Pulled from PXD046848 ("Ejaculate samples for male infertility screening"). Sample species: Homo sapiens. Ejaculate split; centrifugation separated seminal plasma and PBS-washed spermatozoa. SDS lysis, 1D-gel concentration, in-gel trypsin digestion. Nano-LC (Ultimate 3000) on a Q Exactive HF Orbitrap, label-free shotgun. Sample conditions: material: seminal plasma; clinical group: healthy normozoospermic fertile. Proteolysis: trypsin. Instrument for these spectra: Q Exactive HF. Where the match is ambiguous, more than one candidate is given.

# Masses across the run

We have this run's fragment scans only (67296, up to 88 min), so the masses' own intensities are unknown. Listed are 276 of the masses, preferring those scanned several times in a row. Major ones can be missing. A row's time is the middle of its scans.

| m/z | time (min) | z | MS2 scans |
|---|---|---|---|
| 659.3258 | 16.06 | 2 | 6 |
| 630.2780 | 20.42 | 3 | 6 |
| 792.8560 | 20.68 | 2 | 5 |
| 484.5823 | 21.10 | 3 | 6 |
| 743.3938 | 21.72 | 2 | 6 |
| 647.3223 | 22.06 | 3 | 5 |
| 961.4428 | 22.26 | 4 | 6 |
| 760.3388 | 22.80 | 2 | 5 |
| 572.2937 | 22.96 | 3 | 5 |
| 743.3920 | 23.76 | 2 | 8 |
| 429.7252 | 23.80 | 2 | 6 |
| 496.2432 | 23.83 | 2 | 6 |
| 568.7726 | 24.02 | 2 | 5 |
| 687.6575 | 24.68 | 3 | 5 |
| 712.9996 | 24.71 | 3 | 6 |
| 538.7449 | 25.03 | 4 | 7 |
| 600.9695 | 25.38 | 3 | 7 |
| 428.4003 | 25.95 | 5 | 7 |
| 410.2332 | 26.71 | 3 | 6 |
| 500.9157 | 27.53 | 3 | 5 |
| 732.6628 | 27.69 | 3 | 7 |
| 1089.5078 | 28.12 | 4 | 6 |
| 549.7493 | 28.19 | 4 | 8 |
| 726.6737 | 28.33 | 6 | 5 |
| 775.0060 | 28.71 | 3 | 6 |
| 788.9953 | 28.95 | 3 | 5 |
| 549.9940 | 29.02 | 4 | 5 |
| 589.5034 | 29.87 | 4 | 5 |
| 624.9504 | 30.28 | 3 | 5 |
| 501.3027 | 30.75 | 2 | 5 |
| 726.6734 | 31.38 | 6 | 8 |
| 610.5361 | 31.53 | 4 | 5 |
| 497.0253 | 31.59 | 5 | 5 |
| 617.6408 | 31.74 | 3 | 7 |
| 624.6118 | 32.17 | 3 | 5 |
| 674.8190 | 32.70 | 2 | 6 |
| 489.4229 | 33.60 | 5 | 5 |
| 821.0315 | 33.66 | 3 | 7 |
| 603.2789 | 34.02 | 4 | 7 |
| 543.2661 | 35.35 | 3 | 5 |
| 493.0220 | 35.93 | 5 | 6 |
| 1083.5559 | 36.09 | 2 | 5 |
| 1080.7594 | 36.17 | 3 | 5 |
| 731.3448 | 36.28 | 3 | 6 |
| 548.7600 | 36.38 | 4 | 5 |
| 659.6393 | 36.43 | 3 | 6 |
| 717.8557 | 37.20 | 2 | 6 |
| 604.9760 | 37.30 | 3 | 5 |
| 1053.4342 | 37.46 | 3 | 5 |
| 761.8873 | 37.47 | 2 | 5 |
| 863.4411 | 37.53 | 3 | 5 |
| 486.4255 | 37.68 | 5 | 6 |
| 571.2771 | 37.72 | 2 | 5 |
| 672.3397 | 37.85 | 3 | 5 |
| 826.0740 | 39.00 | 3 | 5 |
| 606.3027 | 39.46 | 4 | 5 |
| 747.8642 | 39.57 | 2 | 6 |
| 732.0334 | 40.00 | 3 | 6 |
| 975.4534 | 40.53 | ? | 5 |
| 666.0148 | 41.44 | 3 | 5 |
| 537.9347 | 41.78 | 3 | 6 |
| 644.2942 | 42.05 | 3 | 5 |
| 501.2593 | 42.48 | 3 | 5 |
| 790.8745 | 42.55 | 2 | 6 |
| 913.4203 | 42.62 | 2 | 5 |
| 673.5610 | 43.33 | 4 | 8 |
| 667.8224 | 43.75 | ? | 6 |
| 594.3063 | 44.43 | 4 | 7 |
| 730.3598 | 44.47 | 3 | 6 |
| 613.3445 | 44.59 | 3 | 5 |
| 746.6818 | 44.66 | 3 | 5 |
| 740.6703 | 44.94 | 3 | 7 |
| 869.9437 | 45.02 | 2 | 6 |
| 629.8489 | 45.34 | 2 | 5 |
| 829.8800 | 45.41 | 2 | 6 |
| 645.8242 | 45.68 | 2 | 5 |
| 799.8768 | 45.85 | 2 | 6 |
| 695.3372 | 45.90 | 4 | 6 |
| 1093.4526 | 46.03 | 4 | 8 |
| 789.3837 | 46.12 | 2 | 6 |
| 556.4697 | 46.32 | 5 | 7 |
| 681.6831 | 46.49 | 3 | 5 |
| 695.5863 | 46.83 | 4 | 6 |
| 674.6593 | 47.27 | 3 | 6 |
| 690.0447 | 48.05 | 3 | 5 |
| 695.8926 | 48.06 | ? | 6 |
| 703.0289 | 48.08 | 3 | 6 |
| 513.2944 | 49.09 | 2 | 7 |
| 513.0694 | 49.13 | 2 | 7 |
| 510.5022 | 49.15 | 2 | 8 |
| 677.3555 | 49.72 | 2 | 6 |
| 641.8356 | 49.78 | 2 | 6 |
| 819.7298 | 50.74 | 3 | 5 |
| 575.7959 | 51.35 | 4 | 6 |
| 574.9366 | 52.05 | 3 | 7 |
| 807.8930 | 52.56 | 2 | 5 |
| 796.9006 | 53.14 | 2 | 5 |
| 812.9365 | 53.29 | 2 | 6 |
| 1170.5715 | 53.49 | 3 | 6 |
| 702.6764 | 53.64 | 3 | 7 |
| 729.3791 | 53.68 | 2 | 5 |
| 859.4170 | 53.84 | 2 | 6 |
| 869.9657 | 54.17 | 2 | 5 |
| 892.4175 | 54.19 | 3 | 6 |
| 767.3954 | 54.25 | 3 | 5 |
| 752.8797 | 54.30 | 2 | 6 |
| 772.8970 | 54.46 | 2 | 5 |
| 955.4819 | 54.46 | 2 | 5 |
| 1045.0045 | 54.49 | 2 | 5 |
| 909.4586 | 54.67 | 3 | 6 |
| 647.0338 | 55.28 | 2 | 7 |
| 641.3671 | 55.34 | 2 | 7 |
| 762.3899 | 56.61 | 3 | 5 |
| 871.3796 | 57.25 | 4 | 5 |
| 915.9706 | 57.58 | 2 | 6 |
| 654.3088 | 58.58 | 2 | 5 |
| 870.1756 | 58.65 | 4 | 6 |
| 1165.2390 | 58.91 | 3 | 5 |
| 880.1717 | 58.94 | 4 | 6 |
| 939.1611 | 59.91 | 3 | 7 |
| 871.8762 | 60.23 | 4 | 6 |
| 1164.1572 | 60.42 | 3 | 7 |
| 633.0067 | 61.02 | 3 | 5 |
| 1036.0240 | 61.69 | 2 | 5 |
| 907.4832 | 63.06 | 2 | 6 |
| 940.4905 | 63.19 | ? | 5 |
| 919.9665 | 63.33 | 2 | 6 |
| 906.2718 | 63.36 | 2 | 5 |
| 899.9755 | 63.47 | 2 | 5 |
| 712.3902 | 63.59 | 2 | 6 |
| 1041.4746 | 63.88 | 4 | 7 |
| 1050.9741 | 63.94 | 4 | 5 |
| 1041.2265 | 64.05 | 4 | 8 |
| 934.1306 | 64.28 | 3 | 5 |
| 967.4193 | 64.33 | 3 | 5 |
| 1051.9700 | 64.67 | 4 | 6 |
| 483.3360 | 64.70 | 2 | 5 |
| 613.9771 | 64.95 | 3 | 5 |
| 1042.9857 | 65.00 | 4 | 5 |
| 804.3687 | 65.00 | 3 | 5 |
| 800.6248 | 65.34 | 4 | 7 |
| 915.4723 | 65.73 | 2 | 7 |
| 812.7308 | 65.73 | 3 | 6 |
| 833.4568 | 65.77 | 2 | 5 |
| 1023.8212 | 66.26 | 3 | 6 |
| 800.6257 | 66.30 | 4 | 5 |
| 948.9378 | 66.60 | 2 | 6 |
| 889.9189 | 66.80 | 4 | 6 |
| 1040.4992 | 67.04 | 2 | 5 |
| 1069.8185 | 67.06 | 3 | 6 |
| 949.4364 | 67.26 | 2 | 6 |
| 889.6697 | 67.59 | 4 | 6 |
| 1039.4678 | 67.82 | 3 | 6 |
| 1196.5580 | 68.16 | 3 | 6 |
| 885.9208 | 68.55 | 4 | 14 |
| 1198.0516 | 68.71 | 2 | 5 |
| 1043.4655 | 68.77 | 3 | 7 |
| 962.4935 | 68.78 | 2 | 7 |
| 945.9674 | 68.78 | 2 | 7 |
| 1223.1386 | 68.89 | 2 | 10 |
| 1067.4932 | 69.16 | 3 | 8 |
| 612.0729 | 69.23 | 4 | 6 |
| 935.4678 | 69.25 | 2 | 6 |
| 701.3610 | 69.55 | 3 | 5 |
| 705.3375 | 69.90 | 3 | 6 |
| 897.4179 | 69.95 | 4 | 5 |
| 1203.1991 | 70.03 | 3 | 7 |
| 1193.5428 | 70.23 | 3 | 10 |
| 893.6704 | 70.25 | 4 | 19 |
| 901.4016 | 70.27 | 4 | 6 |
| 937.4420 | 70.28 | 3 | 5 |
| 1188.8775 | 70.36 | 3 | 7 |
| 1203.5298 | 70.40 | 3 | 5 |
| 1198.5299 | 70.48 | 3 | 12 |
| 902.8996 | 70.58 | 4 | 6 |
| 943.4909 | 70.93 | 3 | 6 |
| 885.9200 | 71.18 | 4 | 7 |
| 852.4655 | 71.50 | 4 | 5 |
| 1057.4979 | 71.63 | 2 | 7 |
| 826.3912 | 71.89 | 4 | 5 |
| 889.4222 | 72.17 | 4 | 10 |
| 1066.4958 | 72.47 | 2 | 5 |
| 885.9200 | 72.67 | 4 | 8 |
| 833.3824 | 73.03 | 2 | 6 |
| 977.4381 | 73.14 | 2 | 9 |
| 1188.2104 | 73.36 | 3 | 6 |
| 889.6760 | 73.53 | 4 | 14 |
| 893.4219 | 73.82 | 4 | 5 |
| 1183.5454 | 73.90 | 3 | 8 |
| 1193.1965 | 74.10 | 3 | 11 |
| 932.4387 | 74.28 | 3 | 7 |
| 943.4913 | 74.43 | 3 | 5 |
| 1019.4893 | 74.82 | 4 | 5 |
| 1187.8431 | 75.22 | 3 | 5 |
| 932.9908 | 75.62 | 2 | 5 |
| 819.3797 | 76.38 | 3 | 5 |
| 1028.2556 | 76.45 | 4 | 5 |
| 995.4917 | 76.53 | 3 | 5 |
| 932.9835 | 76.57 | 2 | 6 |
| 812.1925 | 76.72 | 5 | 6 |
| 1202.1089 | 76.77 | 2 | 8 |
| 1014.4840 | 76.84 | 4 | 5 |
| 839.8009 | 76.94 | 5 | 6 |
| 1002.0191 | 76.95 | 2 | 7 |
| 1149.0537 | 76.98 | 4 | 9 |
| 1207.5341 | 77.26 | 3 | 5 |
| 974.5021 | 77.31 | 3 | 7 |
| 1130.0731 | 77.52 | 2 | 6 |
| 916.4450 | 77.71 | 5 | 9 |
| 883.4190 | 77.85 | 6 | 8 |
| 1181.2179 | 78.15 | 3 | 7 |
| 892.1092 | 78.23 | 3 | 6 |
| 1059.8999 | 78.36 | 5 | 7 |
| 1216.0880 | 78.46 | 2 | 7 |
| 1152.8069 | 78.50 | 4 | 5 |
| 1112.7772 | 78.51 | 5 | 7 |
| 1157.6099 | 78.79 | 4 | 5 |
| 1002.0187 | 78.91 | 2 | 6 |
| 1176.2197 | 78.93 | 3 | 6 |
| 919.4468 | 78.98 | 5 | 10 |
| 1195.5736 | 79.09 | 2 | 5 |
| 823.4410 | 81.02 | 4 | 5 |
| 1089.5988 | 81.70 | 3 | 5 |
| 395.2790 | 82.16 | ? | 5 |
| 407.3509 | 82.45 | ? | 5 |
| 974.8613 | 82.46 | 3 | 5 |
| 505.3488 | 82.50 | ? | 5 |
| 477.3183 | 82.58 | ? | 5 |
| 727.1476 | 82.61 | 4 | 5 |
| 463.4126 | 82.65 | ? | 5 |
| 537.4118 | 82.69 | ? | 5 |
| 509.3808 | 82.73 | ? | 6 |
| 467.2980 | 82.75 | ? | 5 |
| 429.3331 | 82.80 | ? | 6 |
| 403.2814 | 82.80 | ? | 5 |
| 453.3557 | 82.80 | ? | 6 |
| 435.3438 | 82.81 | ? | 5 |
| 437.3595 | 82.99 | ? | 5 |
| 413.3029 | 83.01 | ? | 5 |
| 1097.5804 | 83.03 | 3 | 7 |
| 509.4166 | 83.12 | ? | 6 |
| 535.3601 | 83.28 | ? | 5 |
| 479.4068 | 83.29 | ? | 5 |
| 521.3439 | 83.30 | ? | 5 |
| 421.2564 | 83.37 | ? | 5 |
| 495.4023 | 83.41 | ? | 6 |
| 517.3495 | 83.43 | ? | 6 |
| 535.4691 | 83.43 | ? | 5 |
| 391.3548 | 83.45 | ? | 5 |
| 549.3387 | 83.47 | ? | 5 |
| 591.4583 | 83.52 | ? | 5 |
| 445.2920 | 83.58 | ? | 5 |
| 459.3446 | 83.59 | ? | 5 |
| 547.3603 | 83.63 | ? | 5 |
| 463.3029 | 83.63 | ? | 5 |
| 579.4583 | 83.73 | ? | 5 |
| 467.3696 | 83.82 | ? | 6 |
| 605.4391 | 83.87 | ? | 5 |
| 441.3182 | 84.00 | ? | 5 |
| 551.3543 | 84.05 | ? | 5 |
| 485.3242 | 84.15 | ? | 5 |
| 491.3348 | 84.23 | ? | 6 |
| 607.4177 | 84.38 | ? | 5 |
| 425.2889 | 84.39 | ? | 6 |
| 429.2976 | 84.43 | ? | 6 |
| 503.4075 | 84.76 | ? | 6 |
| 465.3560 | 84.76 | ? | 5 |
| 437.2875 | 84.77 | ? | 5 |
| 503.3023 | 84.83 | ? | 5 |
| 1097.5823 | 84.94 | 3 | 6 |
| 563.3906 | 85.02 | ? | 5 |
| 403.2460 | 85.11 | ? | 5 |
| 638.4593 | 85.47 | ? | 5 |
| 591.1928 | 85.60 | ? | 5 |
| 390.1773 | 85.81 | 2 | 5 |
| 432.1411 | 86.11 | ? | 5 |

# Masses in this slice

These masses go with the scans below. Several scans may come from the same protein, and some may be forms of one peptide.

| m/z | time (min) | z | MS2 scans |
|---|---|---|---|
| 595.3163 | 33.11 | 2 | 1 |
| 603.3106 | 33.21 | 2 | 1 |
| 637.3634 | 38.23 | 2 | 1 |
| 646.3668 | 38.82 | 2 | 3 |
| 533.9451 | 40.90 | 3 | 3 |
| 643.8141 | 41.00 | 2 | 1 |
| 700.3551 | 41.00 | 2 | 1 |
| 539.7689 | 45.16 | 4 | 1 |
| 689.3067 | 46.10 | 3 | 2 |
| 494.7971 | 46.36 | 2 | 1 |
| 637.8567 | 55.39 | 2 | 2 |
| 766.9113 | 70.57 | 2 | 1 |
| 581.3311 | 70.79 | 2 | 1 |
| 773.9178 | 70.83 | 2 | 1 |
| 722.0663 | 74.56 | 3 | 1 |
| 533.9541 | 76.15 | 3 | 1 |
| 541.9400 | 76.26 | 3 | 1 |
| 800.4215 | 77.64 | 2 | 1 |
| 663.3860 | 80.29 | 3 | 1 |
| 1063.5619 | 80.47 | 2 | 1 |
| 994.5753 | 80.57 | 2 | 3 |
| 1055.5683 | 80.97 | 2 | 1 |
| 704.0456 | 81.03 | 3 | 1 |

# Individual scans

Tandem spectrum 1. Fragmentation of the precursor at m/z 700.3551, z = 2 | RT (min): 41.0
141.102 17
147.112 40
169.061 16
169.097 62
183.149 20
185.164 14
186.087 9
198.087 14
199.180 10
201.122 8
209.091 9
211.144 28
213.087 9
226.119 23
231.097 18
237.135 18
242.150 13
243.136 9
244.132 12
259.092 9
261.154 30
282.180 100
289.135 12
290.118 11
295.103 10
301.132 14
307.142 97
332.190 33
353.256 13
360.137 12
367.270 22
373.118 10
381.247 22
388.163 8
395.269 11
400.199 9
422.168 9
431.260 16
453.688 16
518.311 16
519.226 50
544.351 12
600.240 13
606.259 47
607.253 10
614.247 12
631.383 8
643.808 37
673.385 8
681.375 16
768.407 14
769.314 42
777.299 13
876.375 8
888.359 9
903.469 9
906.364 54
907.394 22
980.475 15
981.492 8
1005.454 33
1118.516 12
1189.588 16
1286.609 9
Fragment matches:
- y1, 147.112
- y2, 307.142
- y3, 422.168
- y4, 519.226
- y5, 606.259
- y6, 769.314
- y7, 906.364
- y7 2+, 453.688
- y8, 1005.454
- y9, 1118.516
- y10, 1189.588
- y11, 1286.609
- y11 2+, 643.808
- b2, 211.144
- b3, 282.180
- b4, 395.269
- b6, 631.383
- y2-NH3, 290.118
- y7-H2O, 888.359
- a2, 183.149
- a4, 367.270
- internal PA-CO, 141.102
- internal PA, 169.097
- internal PD, 213.087
- internal VH, 237.135
- internal PDC(+57.02), 373.118
- internal PAIV, 381.247
- internal HYS, 388.163
- internal VHY, 400.199
Rank 1: IPAIVHYSPDC(+57.02)K - 0.99
Source protein: L-lactate dehydrogenase C chain (LDHC, P07864)

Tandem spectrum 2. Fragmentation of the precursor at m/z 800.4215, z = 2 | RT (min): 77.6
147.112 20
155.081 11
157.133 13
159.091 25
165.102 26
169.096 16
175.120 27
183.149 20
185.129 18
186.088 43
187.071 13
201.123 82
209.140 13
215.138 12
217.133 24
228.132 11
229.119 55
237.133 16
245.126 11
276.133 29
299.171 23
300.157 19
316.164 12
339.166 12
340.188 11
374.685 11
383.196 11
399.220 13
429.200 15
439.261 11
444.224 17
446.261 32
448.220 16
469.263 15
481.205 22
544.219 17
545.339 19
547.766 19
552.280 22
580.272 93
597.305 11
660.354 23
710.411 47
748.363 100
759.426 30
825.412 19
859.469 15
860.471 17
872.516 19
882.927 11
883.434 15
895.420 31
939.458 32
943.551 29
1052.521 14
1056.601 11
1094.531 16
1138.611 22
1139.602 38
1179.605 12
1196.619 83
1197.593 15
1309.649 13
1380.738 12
Fragment matches:
- y1, 147.112
- y4, 446.261
- y5, 545.339
- y6, 660.354
- y7, 759.426
- y8, 872.516
- y9, 943.551
- b2, 229.119
- b3, 300.157
- b5, 544.219
- a2, 201.123
- internal LADE, 429.200
Rank 1: DLADELALVDVALDK - 0.90
Source protein: L-lactate dehydrogenase C chain (LDHC, P07864)

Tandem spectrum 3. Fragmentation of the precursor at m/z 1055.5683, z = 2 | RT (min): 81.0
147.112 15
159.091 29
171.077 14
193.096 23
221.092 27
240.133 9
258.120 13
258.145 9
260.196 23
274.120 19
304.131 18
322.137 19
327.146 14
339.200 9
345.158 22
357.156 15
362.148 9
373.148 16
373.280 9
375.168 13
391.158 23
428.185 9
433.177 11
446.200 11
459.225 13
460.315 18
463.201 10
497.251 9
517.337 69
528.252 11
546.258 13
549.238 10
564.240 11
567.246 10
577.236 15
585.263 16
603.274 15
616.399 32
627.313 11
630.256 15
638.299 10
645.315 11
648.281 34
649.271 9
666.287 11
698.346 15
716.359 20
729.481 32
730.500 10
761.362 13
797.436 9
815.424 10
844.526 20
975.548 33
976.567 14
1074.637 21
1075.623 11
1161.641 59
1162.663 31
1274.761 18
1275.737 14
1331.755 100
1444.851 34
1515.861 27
Fragment matches:
- y1, 147.112
- y2, 260.196
- y3, 373.280
- y4, 460.315
- y5, 517.337
- y6, 616.399
- y7, 729.481
- y8, 844.526
- y9, 975.548
- y10, 1074.637
- y11, 1161.641
- y12, 1274.761
- y13, 1331.755
- y14, 1444.851
- y15, 1515.861
- b2, 221.092
- b3, 322.137
- b6, 666.287
- b3-H2O, 304.131
- b4-H2O, 391.158
- b5-H2O, 577.236
- b6-H2O, 648.281
- b7-H2O, 761.362
- a2, 193.096
- internal GLS-H2O, 240.133
- internal GLS, 258.145
- internal SW, 274.120
- internal SWA-H2O, 327.146
- internal SWA, 345.158
- internal TSW-H2O, 357.156
- internal TSW, 375.168
- internal SVMD, 433.177
- internal TSWA, 446.200
- internal VMDL, 459.225
- immonium W, 159.091
Rank 1: GYTSWAIGLSVMDLVGSILK - 0.99
Source protein: L-lactate dehydrogenase C chain (LDHC, P07864)

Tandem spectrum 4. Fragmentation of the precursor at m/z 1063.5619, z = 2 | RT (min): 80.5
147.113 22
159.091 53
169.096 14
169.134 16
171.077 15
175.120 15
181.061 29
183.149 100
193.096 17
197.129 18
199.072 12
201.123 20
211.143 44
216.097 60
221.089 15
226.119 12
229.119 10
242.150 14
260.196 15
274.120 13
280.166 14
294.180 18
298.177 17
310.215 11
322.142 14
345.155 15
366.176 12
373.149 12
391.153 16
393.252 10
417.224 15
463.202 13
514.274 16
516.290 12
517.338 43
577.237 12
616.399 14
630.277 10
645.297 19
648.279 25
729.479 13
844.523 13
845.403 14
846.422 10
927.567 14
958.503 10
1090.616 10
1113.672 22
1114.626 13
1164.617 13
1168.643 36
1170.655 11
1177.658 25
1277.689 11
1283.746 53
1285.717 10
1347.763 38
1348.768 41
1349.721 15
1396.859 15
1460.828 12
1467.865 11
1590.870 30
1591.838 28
Compared with scan 3, this peptide measures about 15.99 Da heavier. Recurring here: scan 3's b2, b3, y1, y2, y5, y6, y7 and y8. Shifted by that mass: scan 3's y10 to 1090.616, y13 to 1347.763, y14 to 1460.828.
Fragment matches:
- y1, 147.113
- y2, 260.196
- y5, 517.338
- y6, 616.399
- y7, 729.479
- y8, 844.523
- y10, 1090.616
- y11, 1177.658
- y13, 1347.763
- y14, 1460.828
- b2, 221.089
- b3, 322.142
- b5-H2O, 577.237
- b6-H2O, 648.279
- a2, 193.096
- internal AIG, 242.150
- internal SWA, 345.155
- immonium W, 159.091
- y13 M+1, 1348.768
Rank 1: GYTSWAIGLSVM(+15.99)DLVGSILK - 0.99
Source protein: L-lactate dehydrogenase C chain (LDHC, P07864)

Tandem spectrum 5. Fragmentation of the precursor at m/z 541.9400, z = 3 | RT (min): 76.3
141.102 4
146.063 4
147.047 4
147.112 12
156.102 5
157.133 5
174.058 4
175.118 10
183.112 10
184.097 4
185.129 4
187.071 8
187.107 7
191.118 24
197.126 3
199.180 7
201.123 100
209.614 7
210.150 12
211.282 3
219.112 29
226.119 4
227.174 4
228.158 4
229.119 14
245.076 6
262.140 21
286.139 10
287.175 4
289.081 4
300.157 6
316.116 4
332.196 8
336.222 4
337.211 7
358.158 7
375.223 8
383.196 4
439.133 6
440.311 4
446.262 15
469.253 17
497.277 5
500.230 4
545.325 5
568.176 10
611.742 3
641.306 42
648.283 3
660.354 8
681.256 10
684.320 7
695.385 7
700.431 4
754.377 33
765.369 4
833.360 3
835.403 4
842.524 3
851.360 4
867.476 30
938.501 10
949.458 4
Compared with scan 2, this peptide measures about 23.97 Da heavier. The peaks in common include that scan's b2, b3, y1, y4, y5 and y6. Shifted by that mass: scan 2's b5 to 568.176.
Fragment matches:
- y1, 147.112
- y2, 262.140
- y3, 375.223
- y4, 446.262
- y5, 545.325
- y6, 660.354
- b2, 229.119
- b3, 300.157
- b4, 439.133
- b5, 568.176
- b6, 681.256
- a2, 201.123
- internal DVA, 286.139
Rank 1: DLADELALVDVALDK plus an aluminium ion in place of three protons (+23.958 Da), site not determined - 0.90
Source protein: L-lactate dehydrogenase C chain (LDHC, P07864)

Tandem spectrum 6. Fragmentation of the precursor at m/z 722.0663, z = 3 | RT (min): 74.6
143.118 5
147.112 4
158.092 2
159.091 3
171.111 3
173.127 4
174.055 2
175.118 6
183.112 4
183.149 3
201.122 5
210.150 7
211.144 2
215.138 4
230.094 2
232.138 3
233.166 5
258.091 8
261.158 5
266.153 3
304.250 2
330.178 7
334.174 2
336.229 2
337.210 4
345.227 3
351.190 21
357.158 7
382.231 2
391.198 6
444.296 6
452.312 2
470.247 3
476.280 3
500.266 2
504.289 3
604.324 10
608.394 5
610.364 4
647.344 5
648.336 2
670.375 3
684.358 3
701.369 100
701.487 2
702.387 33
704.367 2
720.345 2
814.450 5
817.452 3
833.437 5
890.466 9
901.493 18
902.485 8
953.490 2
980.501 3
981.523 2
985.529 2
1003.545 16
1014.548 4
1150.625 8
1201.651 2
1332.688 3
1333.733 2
Fragment matches:
- y1, 175.118
- y2, 232.138
- y3, 345.227
- y4, 444.296
- y5, 604.324
- y6, 701.369
- y6 2+, 351.190
- y7, 814.450
- y8, 901.493
- y12 2+, 702.387
- b2, 171.111
- b3, 334.174
- b4, 391.198
- b5, 504.289
- b8, 890.466
- b9, 1003.545
- b10, 1150.625
- y1-NH3, 158.092
- y6-NH3, 684.358
- b9-H2O, 985.529
- a2, 143.118
- internal LS-CO, 173.127
- internal LS-H2O, 183.112
- internal IP-CO, 183.149
- internal LS, 201.122
- internal IP, 211.144
- internal PC(+57.02)-CO, 230.094
- internal LF-CO, 233.166
- internal PC(+57.02), 258.091
- internal LF, 261.158
- internal PC(+57.02)V, 357.158
Rank 1: GLYGIKEELFLSIPC(+57.02)VLGR - 0.99
Source protein: L-lactate dehydrogenase C chain (LDHC, P07864)

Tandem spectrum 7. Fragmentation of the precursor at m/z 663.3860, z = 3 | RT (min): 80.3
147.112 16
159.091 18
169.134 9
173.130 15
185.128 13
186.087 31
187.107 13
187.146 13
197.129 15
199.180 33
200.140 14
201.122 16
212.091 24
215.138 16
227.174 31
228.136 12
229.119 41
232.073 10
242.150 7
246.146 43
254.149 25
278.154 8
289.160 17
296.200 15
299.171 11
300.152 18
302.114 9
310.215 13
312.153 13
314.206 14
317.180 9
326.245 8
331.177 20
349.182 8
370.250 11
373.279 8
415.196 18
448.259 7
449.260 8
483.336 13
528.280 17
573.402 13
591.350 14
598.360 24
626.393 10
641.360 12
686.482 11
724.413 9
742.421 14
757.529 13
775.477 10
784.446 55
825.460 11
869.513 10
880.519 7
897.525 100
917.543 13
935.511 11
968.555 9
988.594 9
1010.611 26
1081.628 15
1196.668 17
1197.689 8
Fragment matches:
- y1, 147.112
- y3, 373.279
- y3 2+, 187.146
- y5, 573.402
- y6, 686.482
- y7, 757.529
- y8, 917.543
- y9, 988.594
- b2, 215.138
- b10, 869.513
- y7-H2O 2+, 370.250
- b2-H2O, 197.129
- b3-H2O, 310.215
Rank 1: ITIVGTGAVGMAC(+57.02)AISILLK - 0.90
Source protein: L-lactate dehydrogenase C chain (LDHC, P07864)
Apparently also in the isolation window: KQLLDWLLANL, 2+, precursor 663.89. Ions: y2 246.146, y3 317.180, b5 598.360, b7 897.525, b8 1010.611

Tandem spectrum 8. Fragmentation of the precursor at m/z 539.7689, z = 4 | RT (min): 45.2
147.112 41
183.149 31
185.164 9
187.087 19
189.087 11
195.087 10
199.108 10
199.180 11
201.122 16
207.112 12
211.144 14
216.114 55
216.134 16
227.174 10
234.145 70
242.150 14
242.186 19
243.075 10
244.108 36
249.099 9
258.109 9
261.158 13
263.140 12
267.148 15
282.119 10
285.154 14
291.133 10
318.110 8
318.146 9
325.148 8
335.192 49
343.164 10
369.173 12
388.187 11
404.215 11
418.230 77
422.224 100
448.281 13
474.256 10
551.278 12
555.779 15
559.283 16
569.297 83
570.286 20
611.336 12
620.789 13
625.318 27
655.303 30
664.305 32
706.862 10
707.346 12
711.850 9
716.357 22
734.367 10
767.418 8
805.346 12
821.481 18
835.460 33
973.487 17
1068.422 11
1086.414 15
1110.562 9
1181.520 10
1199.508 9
Fragment matches:
- y1, 147.112
- y2, 234.145
- y3, 335.192
- y4, 422.224
- y5, 569.297
- y5 2+, 285.154
- y6, 716.357
- y9, 973.487
- y10, 1110.562
- y10 2+, 555.779
- b2, 242.186
- b5, 559.283
- b7, 805.346
- b11 2+, 620.789
- b12 2+, 664.305
- y2-H2O, 216.134
- y4-H2O, 404.215
- y5-H2O, 551.278
- b12-H2O 2+, 655.303
- b13-H2O 2+, 711.850
- internal ST, 189.087
- internal HG, 195.087
- internal SL, 201.122
- internal LQ, 242.150
- internal LF, 261.158
- internal HGS, 282.119
- internal GEM, 318.110
Rank 1: LKGEMMDLQHGSLFFSTSK - 0.99
Source protein: L-lactate dehydrogenase C chain (LDHC, P07864)

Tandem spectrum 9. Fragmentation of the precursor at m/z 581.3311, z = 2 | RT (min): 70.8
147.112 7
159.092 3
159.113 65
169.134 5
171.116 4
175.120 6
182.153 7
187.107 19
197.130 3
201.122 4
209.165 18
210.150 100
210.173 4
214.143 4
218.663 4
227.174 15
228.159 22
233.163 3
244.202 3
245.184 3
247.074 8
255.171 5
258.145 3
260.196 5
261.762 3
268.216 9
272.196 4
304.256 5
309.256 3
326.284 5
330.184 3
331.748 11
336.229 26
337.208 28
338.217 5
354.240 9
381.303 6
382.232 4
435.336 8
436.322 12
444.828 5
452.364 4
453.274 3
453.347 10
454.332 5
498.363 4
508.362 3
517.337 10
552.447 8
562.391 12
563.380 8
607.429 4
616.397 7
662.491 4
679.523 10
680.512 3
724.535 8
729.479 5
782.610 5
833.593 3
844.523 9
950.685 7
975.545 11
Relative to scan 3, the neutral mass is about 948.47 Da lighter. Shared peaks include that scan's y1, y2, y5, y6, y7, y8 and y9.
Fragment matches:
- y1, 147.112
- y2, 260.196
- y5, 517.337
- y6, 616.397
- y7, 729.479
- y8, 844.523
- y9, 975.545
- b2, 187.107
- a2, 159.113
- internal GSI, 258.145
Rank 1: SVMDLVGSILK - 0.99
Source protein: L-lactate dehydrogenase C chain (LDHC, P07864)

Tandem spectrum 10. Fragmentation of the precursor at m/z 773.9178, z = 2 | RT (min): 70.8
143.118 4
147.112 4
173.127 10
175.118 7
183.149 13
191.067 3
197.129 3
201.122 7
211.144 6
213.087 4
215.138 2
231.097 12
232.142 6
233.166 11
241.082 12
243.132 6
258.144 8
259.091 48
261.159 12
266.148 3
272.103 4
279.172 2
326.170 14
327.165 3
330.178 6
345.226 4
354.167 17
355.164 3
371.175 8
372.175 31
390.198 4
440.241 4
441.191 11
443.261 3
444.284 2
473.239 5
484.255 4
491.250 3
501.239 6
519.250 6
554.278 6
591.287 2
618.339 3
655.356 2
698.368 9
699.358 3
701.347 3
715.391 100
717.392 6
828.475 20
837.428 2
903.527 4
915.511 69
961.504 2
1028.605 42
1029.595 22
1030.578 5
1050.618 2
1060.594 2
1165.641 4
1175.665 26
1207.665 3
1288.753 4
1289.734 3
Relative to scan 6, the neutral mass is about 617.36 Da lighter. The peaks in common include scan 6's y1, y2 and y3.
Fragment matches:
- y1, 175.118
- y2, 232.142
- y3, 345.226
- y4, 444.284
- y5, 618.339
- y6, 715.391
- y7, 828.475
- y8, 915.511
- y9, 1028.605
- y10, 1175.665
- y11, 1288.753
- b2, 259.091
- b3, 372.175
- b4, 519.250
- y6-NH3, 698.368
- b2-H2O, 241.082
- b3-H2O, 354.167
- b4-H2O, 501.239
- b6-H2O, 701.347
- a2, 231.097
- a4, 491.250
- internal LS-CO, 173.127
- internal IP-CO, 183.149
- internal LS, 201.122
- internal IP, 211.144
- internal EL-CO, 215.138
- internal LF-CO, 233.166
- internal EL, 243.132
- internal LF, 261.159
- internal PC(+71.04)V, 371.175
Rank 1: EELFLSIPC(+71.04)VLGR - 0.90
Source protein: L-lactate dehydrogenase C chain (LDHC, P07864)

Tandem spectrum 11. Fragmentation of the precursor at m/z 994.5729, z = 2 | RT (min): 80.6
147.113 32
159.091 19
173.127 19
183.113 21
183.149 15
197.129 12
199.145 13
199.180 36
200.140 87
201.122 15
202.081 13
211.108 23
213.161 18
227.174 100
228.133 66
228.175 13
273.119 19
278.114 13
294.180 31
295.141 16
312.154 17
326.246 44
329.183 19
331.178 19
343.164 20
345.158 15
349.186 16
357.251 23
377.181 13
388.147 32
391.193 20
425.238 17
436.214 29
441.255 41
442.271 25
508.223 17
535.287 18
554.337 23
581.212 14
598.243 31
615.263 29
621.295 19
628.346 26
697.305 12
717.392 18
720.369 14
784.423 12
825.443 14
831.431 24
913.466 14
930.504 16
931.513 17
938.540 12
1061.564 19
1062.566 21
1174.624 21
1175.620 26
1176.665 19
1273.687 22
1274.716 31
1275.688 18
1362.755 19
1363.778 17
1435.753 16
Fragment matches:
- y1, 147.113
- y2, 349.186
- y6, 825.443
- y7, 938.540
- y11, 1362.755
- b2, 227.174
- b3, 326.246
- y2-H2O, 331.178
- a2, 199.180
- immonium W, 159.091
Rank 1: ILVVSNPVDILTYIVW(+15.99)K - 0.35
Source protein: L-lactate dehydrogenase C chain (LDHC, P07864), if the peptide is right

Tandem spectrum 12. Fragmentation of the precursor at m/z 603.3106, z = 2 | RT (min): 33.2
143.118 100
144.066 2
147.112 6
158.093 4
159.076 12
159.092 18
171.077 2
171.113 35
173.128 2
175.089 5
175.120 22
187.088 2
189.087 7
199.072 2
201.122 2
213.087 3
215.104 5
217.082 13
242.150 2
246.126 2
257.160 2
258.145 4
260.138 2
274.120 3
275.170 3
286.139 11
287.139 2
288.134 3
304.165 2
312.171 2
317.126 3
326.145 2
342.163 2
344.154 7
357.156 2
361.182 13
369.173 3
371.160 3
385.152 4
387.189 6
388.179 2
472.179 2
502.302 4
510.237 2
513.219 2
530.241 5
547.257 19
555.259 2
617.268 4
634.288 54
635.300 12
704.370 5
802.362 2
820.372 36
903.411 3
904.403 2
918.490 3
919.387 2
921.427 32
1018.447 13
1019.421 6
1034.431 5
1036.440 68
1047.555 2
Fragment matches:
- y1, 147.112
- y2, 275.170
- y4, 502.302
- y5, 704.370
- y7, 918.490
- y8, 1047.555
- b2, 159.076
- y2-H2O, 257.160
- y2-NH3, 258.145
- b4-H2O, 371.160
- immonium W, 159.092
Rank 1: SAETLW(+15.99)NIQK - 0.40
Source protein: L-lactate dehydrogenase C chain (LDHC, P07864), if the peptide is right

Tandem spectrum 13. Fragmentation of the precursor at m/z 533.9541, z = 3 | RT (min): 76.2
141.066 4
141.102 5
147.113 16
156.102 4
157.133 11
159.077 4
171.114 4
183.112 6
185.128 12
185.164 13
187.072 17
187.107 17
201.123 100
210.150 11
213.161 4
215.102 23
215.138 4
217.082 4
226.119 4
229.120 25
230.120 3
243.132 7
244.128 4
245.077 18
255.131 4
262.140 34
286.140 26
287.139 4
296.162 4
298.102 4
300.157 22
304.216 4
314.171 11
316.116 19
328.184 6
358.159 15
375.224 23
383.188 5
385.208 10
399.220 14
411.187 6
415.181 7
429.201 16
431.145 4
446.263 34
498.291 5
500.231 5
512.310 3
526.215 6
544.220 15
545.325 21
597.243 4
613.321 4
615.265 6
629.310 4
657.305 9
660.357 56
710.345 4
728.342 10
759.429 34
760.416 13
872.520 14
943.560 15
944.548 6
Same neutral mass as scan 2, in a different charge state. Recurring here: scan 2's b5, y1, y4, y5, y6, y7, y8 and y9.
Fragment matches:
- y1, 147.113
- y2, 262.140
- y3, 375.224
- y4, 446.263
- y5, 545.325
- y6, 660.357
- y7, 759.429
- y8, 872.520
- y9, 943.560
- b2, 229.120
- b3, 300.157
- b4, 415.181
- b5, 544.220
- b6, 657.305
- b7, 728.342
- y2-H2O, 244.128
- b5-H2O, 526.215
- b7-H2O, 710.345
- a2, 201.123
- a6, 629.310
- internal LA-CO, 157.133
- internal AD-CO, 159.077
- internal VA, 171.114
- internal LA, 185.128
- internal LV-CO, 185.164
- internal AD, 187.072
- internal VD-CO, 187.107
- internal LV, 213.161
- internal VD, 215.102
- internal EL-CO, 215.138
- internal DE-CO, 217.082
- internal EL, 243.132
- internal DE, 245.077
- internal DVA, 286.140
- internal ELA-H2O, 296.162
- internal ADE-H2O, 298.102
- internal ELA, 314.171
- internal ADE, 316.116
- internal LVD, 328.184
- internal DEL, 358.159
- internal VDVA, 385.208
- internal LADE, 429.201
Rank 1: DLADELALVDVALDK - 0.99
Source protein: L-lactate dehydrogenase C chain (LDHC, P07864)

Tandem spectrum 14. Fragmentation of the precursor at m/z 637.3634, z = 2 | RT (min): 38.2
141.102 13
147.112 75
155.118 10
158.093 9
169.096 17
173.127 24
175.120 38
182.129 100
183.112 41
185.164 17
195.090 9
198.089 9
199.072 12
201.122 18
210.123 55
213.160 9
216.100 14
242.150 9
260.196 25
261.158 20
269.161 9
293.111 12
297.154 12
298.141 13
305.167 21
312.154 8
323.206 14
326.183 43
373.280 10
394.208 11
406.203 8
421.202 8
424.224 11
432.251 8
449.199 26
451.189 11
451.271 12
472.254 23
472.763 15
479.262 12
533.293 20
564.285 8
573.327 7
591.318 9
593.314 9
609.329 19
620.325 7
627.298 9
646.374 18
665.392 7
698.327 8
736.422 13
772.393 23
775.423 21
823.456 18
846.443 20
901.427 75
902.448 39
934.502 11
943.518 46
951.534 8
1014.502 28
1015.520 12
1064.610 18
Fragment matches: nothing assigned
Rank 1: no confident match

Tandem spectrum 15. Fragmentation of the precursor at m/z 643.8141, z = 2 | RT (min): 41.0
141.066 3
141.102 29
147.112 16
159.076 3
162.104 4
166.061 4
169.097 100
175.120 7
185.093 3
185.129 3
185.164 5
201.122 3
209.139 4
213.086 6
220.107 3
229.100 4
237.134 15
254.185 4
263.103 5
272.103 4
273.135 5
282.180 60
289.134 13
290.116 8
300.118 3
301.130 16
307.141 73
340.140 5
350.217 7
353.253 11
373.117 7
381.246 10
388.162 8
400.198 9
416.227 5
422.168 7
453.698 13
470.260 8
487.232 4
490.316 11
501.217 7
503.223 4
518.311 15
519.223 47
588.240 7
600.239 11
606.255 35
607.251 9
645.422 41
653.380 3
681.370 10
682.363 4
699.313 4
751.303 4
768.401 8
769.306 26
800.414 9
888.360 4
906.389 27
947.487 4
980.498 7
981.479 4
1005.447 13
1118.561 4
Against scan 1, this peptide measures about 113.08 Da lighter. Recurring here: that scan's y1, y2, y3, y4, y5, y6, y7 2+ and y8. Shifted by that mass: scan 1's b3 to 169.097 (b2 here), b4 to 282.180 (b3 here), b6 to 518.311 (b5 here).
Fragment matches:
- y1, 147.112
- y2, 307.141
- y3, 422.168
- y4, 519.223
- y5, 606.255
- y6, 769.306
- y7, 906.389
- y7 2+, 453.698
- y8, 1005.447
- y8 2+, 503.223
- b2, 169.097
- b3, 282.180
- b4, 381.246
- b5, 518.311
- b6, 681.370
- b7, 768.401
- b9, 980.498
- y2-H2O, 289.134
- y2-NH3, 290.116
- y4-H2O, 501.217
- y5-H2O, 588.240
- y6-H2O, 751.303
- y7-H2O, 888.360
- a2, 141.102
- a3, 254.185
- a4, 353.253
- a5, 490.316
- internal SP, 185.093
- internal AI, 185.129
- internal VH-CO, 209.139
- internal PD, 213.086
- internal VH, 237.134
- internal HY-CO, 273.135
- internal SPD, 300.118
- internal HY, 301.130
- internal IVH, 350.217
- internal PDC(+57.02), 373.117
- internal HYS, 388.162
- internal VHY, 400.198
- internal VHYS, 487.232
Rank 1: PAIVHYSPDC(+57.02)K - 0.99
Source protein: L-lactate dehydrogenase C chain (LDHC, P07864)

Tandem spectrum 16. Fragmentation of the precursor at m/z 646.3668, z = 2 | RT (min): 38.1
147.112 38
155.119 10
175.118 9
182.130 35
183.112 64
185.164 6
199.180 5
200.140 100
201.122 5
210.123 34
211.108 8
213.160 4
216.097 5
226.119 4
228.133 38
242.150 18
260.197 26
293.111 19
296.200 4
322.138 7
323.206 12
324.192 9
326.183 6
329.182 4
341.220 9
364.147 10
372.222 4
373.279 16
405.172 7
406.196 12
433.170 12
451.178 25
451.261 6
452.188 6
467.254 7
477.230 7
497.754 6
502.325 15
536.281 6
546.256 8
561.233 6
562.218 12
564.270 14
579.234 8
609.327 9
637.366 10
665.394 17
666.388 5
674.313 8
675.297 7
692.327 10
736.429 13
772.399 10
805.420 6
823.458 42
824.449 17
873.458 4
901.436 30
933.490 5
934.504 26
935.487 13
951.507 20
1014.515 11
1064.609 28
Fragment matches:
- y1, 147.112
- y2, 260.197
- y3, 373.279
- y4, 502.325
- y5, 665.394
- y6, 736.429
- y7, 823.458
- y8, 951.507
- y9, 1064.609
- b2, 228.133
- b3, 341.220
- y8-H2O, 933.490
- y8-NH3, 934.504
- y8-H2O 2+, 467.254
- b2-H2O, 210.123
- b2-NH3, 211.108
- b3-H2O, 323.206
- b3-NH3, 324.192
- b4-H2O, 451.261
- b6-H2O, 609.327
- b7-H2O, 772.399
- b8-H2O, 901.436
- b9-H2O, 1014.515
- a2, 200.140
- precursor-H2O 2+, 637.366
- internal VI-CO, 185.164
- internal VI, 213.160
- internal QS, 216.097
- internal IQ, 242.150
- internal SAY, 322.138
- internal IQS, 329.182
- internal YEI, 406.196
Rank 1: QVIQSAYEIIK - 0.99
Source protein: L-lactate dehydrogenase C chain (LDHC, P07864)

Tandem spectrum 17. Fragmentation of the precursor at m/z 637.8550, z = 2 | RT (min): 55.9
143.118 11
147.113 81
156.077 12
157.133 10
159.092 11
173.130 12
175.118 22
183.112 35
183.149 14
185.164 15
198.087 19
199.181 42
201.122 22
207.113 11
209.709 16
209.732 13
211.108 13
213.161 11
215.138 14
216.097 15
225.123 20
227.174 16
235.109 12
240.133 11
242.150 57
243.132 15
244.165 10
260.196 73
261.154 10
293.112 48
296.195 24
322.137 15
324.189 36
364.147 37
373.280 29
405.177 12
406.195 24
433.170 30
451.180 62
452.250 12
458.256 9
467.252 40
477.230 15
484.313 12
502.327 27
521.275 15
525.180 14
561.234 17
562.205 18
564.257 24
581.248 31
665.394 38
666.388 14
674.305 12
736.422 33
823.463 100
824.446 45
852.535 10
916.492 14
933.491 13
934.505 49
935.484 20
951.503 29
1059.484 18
Compared with scan 16, this peptide measures about 17.02 Da lighter. Shared peaks include that scan's y1, y2, y3, y4, y5, y6, y7 and y8. Moved by the same mass: scan 16's b2 to 211.108, b3 to 324.189.
Fragment matches:
- y1, 147.113
- y2, 260.196
- y3, 373.280
- y4, 502.327
- y5, 665.394
- y6, 736.422
- y7, 823.463
- y8, 951.503
- b2, 211.108
- b3, 324.189
- b4, 452.250
- y4-H2O, 484.313
- y8-H2O, 933.491
- y8-H2O 2+, 467.252
- b5-H2O, 521.275
- a2, 183.112
- a3, 296.195
- internal VI-CO, 185.164
- internal QS-H2O, 198.087
- internal II-CO, 199.181
- internal AY-CO, 207.113
- internal VI, 213.161
- internal EI-CO, 215.138
- internal QS, 216.097
- internal EI-H2O, 225.123
- internal II, 227.174
- internal AY, 235.109
- internal IQ, 242.150
- internal EI, 243.132
- internal YE, 293.112
- internal SAY, 322.137
- internal AYE, 364.147
- internal YEI, 406.195
- internal SAYE, 451.180
- internal AYEI, 477.230
Rank 1: (-17.03)-QVIQSAYEIIK - 0.99
Source protein: L-lactate dehydrogenase C chain (LDHC, P07864)

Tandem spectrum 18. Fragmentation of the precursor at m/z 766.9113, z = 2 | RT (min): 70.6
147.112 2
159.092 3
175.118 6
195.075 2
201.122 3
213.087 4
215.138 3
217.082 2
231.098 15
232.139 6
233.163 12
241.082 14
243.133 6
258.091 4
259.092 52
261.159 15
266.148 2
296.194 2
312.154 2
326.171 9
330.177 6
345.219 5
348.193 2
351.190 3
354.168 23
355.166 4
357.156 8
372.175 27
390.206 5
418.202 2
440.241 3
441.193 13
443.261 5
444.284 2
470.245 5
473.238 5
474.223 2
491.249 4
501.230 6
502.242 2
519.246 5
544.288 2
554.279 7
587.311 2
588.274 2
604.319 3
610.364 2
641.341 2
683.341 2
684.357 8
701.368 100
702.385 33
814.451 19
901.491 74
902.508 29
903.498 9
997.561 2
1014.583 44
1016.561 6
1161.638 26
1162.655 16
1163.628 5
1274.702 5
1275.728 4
Compared with scan 10, the neutral mass is about 14.01 Da lighter. Recurring here: scan 10's b2, b3, b4, y1, y2, y3 and y4. Moved by the same mass: that scan's y5 to 604.319, y6 to 701.368, y7 to 814.451, y8 to 901.491, y9 to 1014.583.
Fragment matches:
- y1, 175.118
- y2, 232.139
- y3, 345.219
- y4, 444.284
- y5, 604.319
- y6, 701.368
- y6 2+, 351.190
- y7, 814.451
- y8, 901.491
- y9, 1014.583
- y10, 1161.638
- y11, 1274.702
- y12 2+, 702.385
- b2, 259.092
- b3, 372.175
- b4, 519.246
- y6-NH3, 684.357
- y9-NH3, 997.561
- b2-H2O, 241.082
- b3-H2O, 354.168
- b4-H2O, 501.230
- a2, 231.098
- a4, 491.249
- internal LS, 201.122
- internal EL-CO, 215.138
- internal LF-CO, 233.163
- internal EL, 243.133
- internal PC(+57.02), 258.091
- internal LF, 261.159
- internal FLS-H2O, 330.177
- internal FLS, 348.193
- internal PC(+57.02)V, 357.156
Rank 1: EELFLSIPC(+57.02)VLGR - 0.99
Source protein: L-lactate dehydrogenase C chain (LDHC, P07864)

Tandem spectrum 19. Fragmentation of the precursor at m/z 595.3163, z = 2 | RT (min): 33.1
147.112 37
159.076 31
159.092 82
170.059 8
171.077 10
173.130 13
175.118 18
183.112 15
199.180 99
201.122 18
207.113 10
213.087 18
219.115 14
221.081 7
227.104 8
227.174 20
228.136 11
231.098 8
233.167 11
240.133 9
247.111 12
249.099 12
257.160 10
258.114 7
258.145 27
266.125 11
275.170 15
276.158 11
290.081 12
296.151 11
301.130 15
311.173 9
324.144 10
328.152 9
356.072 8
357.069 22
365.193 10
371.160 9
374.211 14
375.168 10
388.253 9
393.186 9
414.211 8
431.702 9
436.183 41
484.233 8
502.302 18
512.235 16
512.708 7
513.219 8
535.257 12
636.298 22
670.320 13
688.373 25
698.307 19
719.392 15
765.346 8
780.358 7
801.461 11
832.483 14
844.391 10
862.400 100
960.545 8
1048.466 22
Fragment matches:
- y1, 147.112
- y2, 275.170
- y3, 388.253
- y4, 502.302
- y5, 688.373
- y6, 801.461
- b2, 159.076
- y2-H2O, 257.160
- y2-NH3, 258.145
- b4-H2O, 371.160
- b5-H2O, 484.233
- b6-H2O, 670.320
- internal LWN, 414.211
- immonium W, 159.092
Rank 1: SAETLWNIQK - 0.99
Source protein: L-lactate dehydrogenase C chain (LDHC, P07864)
Apparently also in the isolation window: LIM(+15.99)VQHWPETVC(+57.02)EK, 3+, precursor 595.96. Ions: b2 227.174, b3 374.211, y3 436.183, y4 535.257, y5 636.298, y6 765.346, y7 862.400

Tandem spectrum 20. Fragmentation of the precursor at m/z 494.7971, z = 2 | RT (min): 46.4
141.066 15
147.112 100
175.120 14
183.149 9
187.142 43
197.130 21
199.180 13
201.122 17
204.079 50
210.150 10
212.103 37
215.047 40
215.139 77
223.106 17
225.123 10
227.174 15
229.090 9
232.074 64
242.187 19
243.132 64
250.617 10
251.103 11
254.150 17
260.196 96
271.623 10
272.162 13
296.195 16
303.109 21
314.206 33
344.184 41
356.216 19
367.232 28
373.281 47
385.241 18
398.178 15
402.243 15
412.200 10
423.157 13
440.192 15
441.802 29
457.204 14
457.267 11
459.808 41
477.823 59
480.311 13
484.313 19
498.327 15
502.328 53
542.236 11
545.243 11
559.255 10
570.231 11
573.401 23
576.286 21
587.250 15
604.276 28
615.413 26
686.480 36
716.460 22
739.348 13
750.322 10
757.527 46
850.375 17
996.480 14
Against scan 7, this peptide measures about 999.56 Da lighter. Shared peaks include scan 7's y1, y3, y5, y6 and y7.
Fragment matches:
- y1, 147.112
- y2, 260.196
- y3, 373.281
- y5, 573.401
- y6, 686.480
- y7, 757.527
- b2, 232.074
- b3, 303.109
- y2-H2O, 242.187
- b4-H2O, 398.178
- a2, 204.079
- internal AIS-H2O, 254.150
- internal AIS, 272.162
- internal ISI-H2O, 296.195
- internal ISI, 314.206
- internal AISI, 385.241
Rank 1: AC(+57.02)AISILLK - 0.99
Source protein: L-lactate dehydrogenase C chain (LDHC, P07864) (or a close relative)

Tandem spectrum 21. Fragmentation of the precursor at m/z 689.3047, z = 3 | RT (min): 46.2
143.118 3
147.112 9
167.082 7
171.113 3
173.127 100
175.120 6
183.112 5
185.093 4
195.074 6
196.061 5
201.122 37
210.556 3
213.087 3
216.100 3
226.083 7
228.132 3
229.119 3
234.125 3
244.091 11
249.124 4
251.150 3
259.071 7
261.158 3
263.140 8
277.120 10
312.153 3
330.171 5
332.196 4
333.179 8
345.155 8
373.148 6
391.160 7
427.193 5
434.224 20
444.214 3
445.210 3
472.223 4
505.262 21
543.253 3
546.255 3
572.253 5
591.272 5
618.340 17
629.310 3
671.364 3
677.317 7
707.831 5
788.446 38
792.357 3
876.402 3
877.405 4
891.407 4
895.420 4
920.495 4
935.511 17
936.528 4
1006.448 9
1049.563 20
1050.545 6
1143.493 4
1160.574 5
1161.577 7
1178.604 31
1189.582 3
Fragment matches:
- y1, 175.120
- y5, 677.317
- y6, 792.357
- y7, 891.407
- y8, 1006.448
- y9, 1143.493
- y9 2+, 572.253
- y12 2+, 707.831
- y15 2+, 895.420
- b2-CH4SO, 213.087
- b2-H2O, 259.071
Rank 1: EM(+15.99)FEVTGLHDVDQGWMR - 0.90
Source protein: Chitinase domain-containing protein 1 (CHID1, Q9BWS9)
Apparently also in the isolation window: TVENFVALATGEK, 2+, precursor 689.87. Ions: y1 147.112, b2 201.122, y3 333.179, y4 434.224, y5 505.262, y8 788.446, y10 1049.563, y11 1178.604

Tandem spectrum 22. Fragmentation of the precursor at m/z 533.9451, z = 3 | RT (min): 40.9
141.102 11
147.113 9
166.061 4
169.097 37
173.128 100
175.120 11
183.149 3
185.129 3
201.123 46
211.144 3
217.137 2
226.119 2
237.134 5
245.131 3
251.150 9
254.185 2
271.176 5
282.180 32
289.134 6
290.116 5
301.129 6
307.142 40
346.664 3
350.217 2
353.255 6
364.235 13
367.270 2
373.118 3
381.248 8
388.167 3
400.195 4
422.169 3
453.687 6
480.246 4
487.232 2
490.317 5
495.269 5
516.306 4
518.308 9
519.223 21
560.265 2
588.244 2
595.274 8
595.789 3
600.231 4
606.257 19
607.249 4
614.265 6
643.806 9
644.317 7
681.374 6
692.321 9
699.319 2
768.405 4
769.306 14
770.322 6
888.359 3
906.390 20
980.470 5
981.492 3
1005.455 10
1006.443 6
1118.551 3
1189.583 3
Relative to scan 1, the neutral mass is about 200.12 Da heavier. The peaks in common include scan 1's y3, y4, y5, y6, y7 2+, y8, y10 and y11 2+.
Fragment matches:
- y1, 147.113
- y2, 307.142
- y3, 422.169
- y4, 519.223
- y5, 606.257
- y6, 769.306
- y7, 906.390
- y7 2+, 453.687
- y8, 1005.455
- y9, 1118.551
- y10, 1189.583
- y11 2+, 643.806
- b2, 201.123
- y2-H2O, 289.134
- y2-NH3, 290.116
- y5-H2O, 588.244
- y7-H2O, 888.359
- a2, 173.128
- internal PA-CO, 141.102
- internal PA, 169.097
- internal IP-CO, 183.149
- internal AI, 185.129
- internal IP, 211.144
- internal VH, 237.134
- internal IPA, 282.180
- internal HY, 301.129
- internal IVH, 350.217
- internal PDC(+57.02), 373.118
- internal PAIV, 381.248
- internal VHY, 400.195
- internal VHYS, 487.232
- internal PAIVH, 518.308
- internal PAIVHY, 681.374
Rank 1: SIIPAIVHYSPDC(+57.02)K - 0.99
Source protein: L-lactate dehydrogenase C chain (LDHC, P07864)

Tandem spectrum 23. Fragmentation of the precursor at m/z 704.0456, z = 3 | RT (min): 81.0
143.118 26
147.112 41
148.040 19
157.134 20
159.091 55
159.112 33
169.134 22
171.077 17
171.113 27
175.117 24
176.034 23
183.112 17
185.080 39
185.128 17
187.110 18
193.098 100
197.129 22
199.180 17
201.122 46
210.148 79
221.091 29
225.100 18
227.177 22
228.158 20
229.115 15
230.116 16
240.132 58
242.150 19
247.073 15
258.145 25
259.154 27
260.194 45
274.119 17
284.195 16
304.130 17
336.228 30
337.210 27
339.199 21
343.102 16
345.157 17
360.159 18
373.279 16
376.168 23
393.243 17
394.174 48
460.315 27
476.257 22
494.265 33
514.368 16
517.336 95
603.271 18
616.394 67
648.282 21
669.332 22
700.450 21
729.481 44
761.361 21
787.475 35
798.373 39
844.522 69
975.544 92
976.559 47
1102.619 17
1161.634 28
Same neutral mass as scan 3, at another charge and at about the same time. Recurring here: scan 3's y3, y4, y5, y6, y7, y8, y9 and y11.
Fragment matches:
- y1, 147.112
- y2, 260.194
- y3, 373.279
- y4, 460.315
- y5, 517.336
- y6, 616.394
- y7, 729.481
- y8, 844.522
- y9, 975.544
- y11, 1161.634
- b2, 221.091
- b3-H2O, 304.130
- b6-H2O, 648.282
- b7-H2O, 761.361
- a2, 193.098
- internal GLS-H2O, 240.132
- internal AIG, 242.150
- internal GLS, 258.145
- internal IGL, 284.195
- internal MDL, 360.159
- immonium W, 159.091
Rank 1: GYTSWAIGLSVMDLVGSILK - 0.99
Source protein: L-lactate dehydrogenase C chain (LDHC, P07864)

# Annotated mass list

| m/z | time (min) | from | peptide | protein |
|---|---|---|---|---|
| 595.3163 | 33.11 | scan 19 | SAETLWNIQK | LDHC |
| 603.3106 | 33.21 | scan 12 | SAETLW(+15.99)NIQK (only a guess) | LDHC, if the peptide is right |
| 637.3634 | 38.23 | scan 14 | unknown | - |
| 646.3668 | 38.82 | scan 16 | QVIQSAYEIIK | LDHC |
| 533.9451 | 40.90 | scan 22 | SIIPAIVHYSPDC(+57.02)K | LDHC |
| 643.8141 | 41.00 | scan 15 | PAIVHYSPDC(+57.02)K | LDHC |
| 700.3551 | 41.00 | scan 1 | IPAIVHYSPDC(+57.02)K | LDHC |
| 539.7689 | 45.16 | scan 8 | LKGEMMDLQHGSLFFSTSK | LDHC |
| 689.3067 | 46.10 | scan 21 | EM(+15.99)FEVTGLHDVDQGWMR | CHID1 |
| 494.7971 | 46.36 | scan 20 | AC(+57.02)AISILLK | LDHC (or a close relative) |
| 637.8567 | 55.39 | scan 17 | (-17.03)-QVIQSAYEIIK | LDHC |
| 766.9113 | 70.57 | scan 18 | EELFLSIPC(+57.02)VLGR | LDHC |
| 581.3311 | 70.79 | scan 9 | SVMDLVGSILK | LDHC |
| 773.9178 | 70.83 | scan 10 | EELFLSIPC(+71.04)VLGR | LDHC |
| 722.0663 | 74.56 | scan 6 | GLYGIKEELFLSIPC(+57.02)VLGR | LDHC |
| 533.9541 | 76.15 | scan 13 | DLADELALVDVALDK | LDHC |
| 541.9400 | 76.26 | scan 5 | DLADELALVDVALDK, carrying an aluminium ion in place of three protons (+23.958 Da) at an undetermined site | LDHC |
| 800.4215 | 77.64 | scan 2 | DLADELALVDVALDK | LDHC |
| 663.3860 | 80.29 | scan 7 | ITIVGTGAVGMAC(+57.02)AISILLK | LDHC |
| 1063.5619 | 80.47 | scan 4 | GYTSWAIGLSVM(+15.99)DLVGSILK | LDHC |
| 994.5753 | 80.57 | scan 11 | ILVVSNPVDILTYIVW(+15.99)K (only a guess) | LDHC, if the peptide is right |
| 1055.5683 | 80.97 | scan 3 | GYTSWAIGLSVMDLVGSILK | LDHC |
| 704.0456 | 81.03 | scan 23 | GYTSWAIGLSVMDLVGSILK | LDHC |

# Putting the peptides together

- Scans 1, 2, 3, 4, 5, 6, 7, 8, 9, 10, 13, 15, 16, 17, 18, 19, 20, 22 and 23: 13 peptides of L-lactate dehydrogenase C chain (LDHC, P07864). These scans cover residues 23-76, 119-132, 233-243, 246-265, 279-297 and 319-328 of its 332 residues. 1 of the peptides could also come from a close relative. Scans 11 and 12 may belong here too.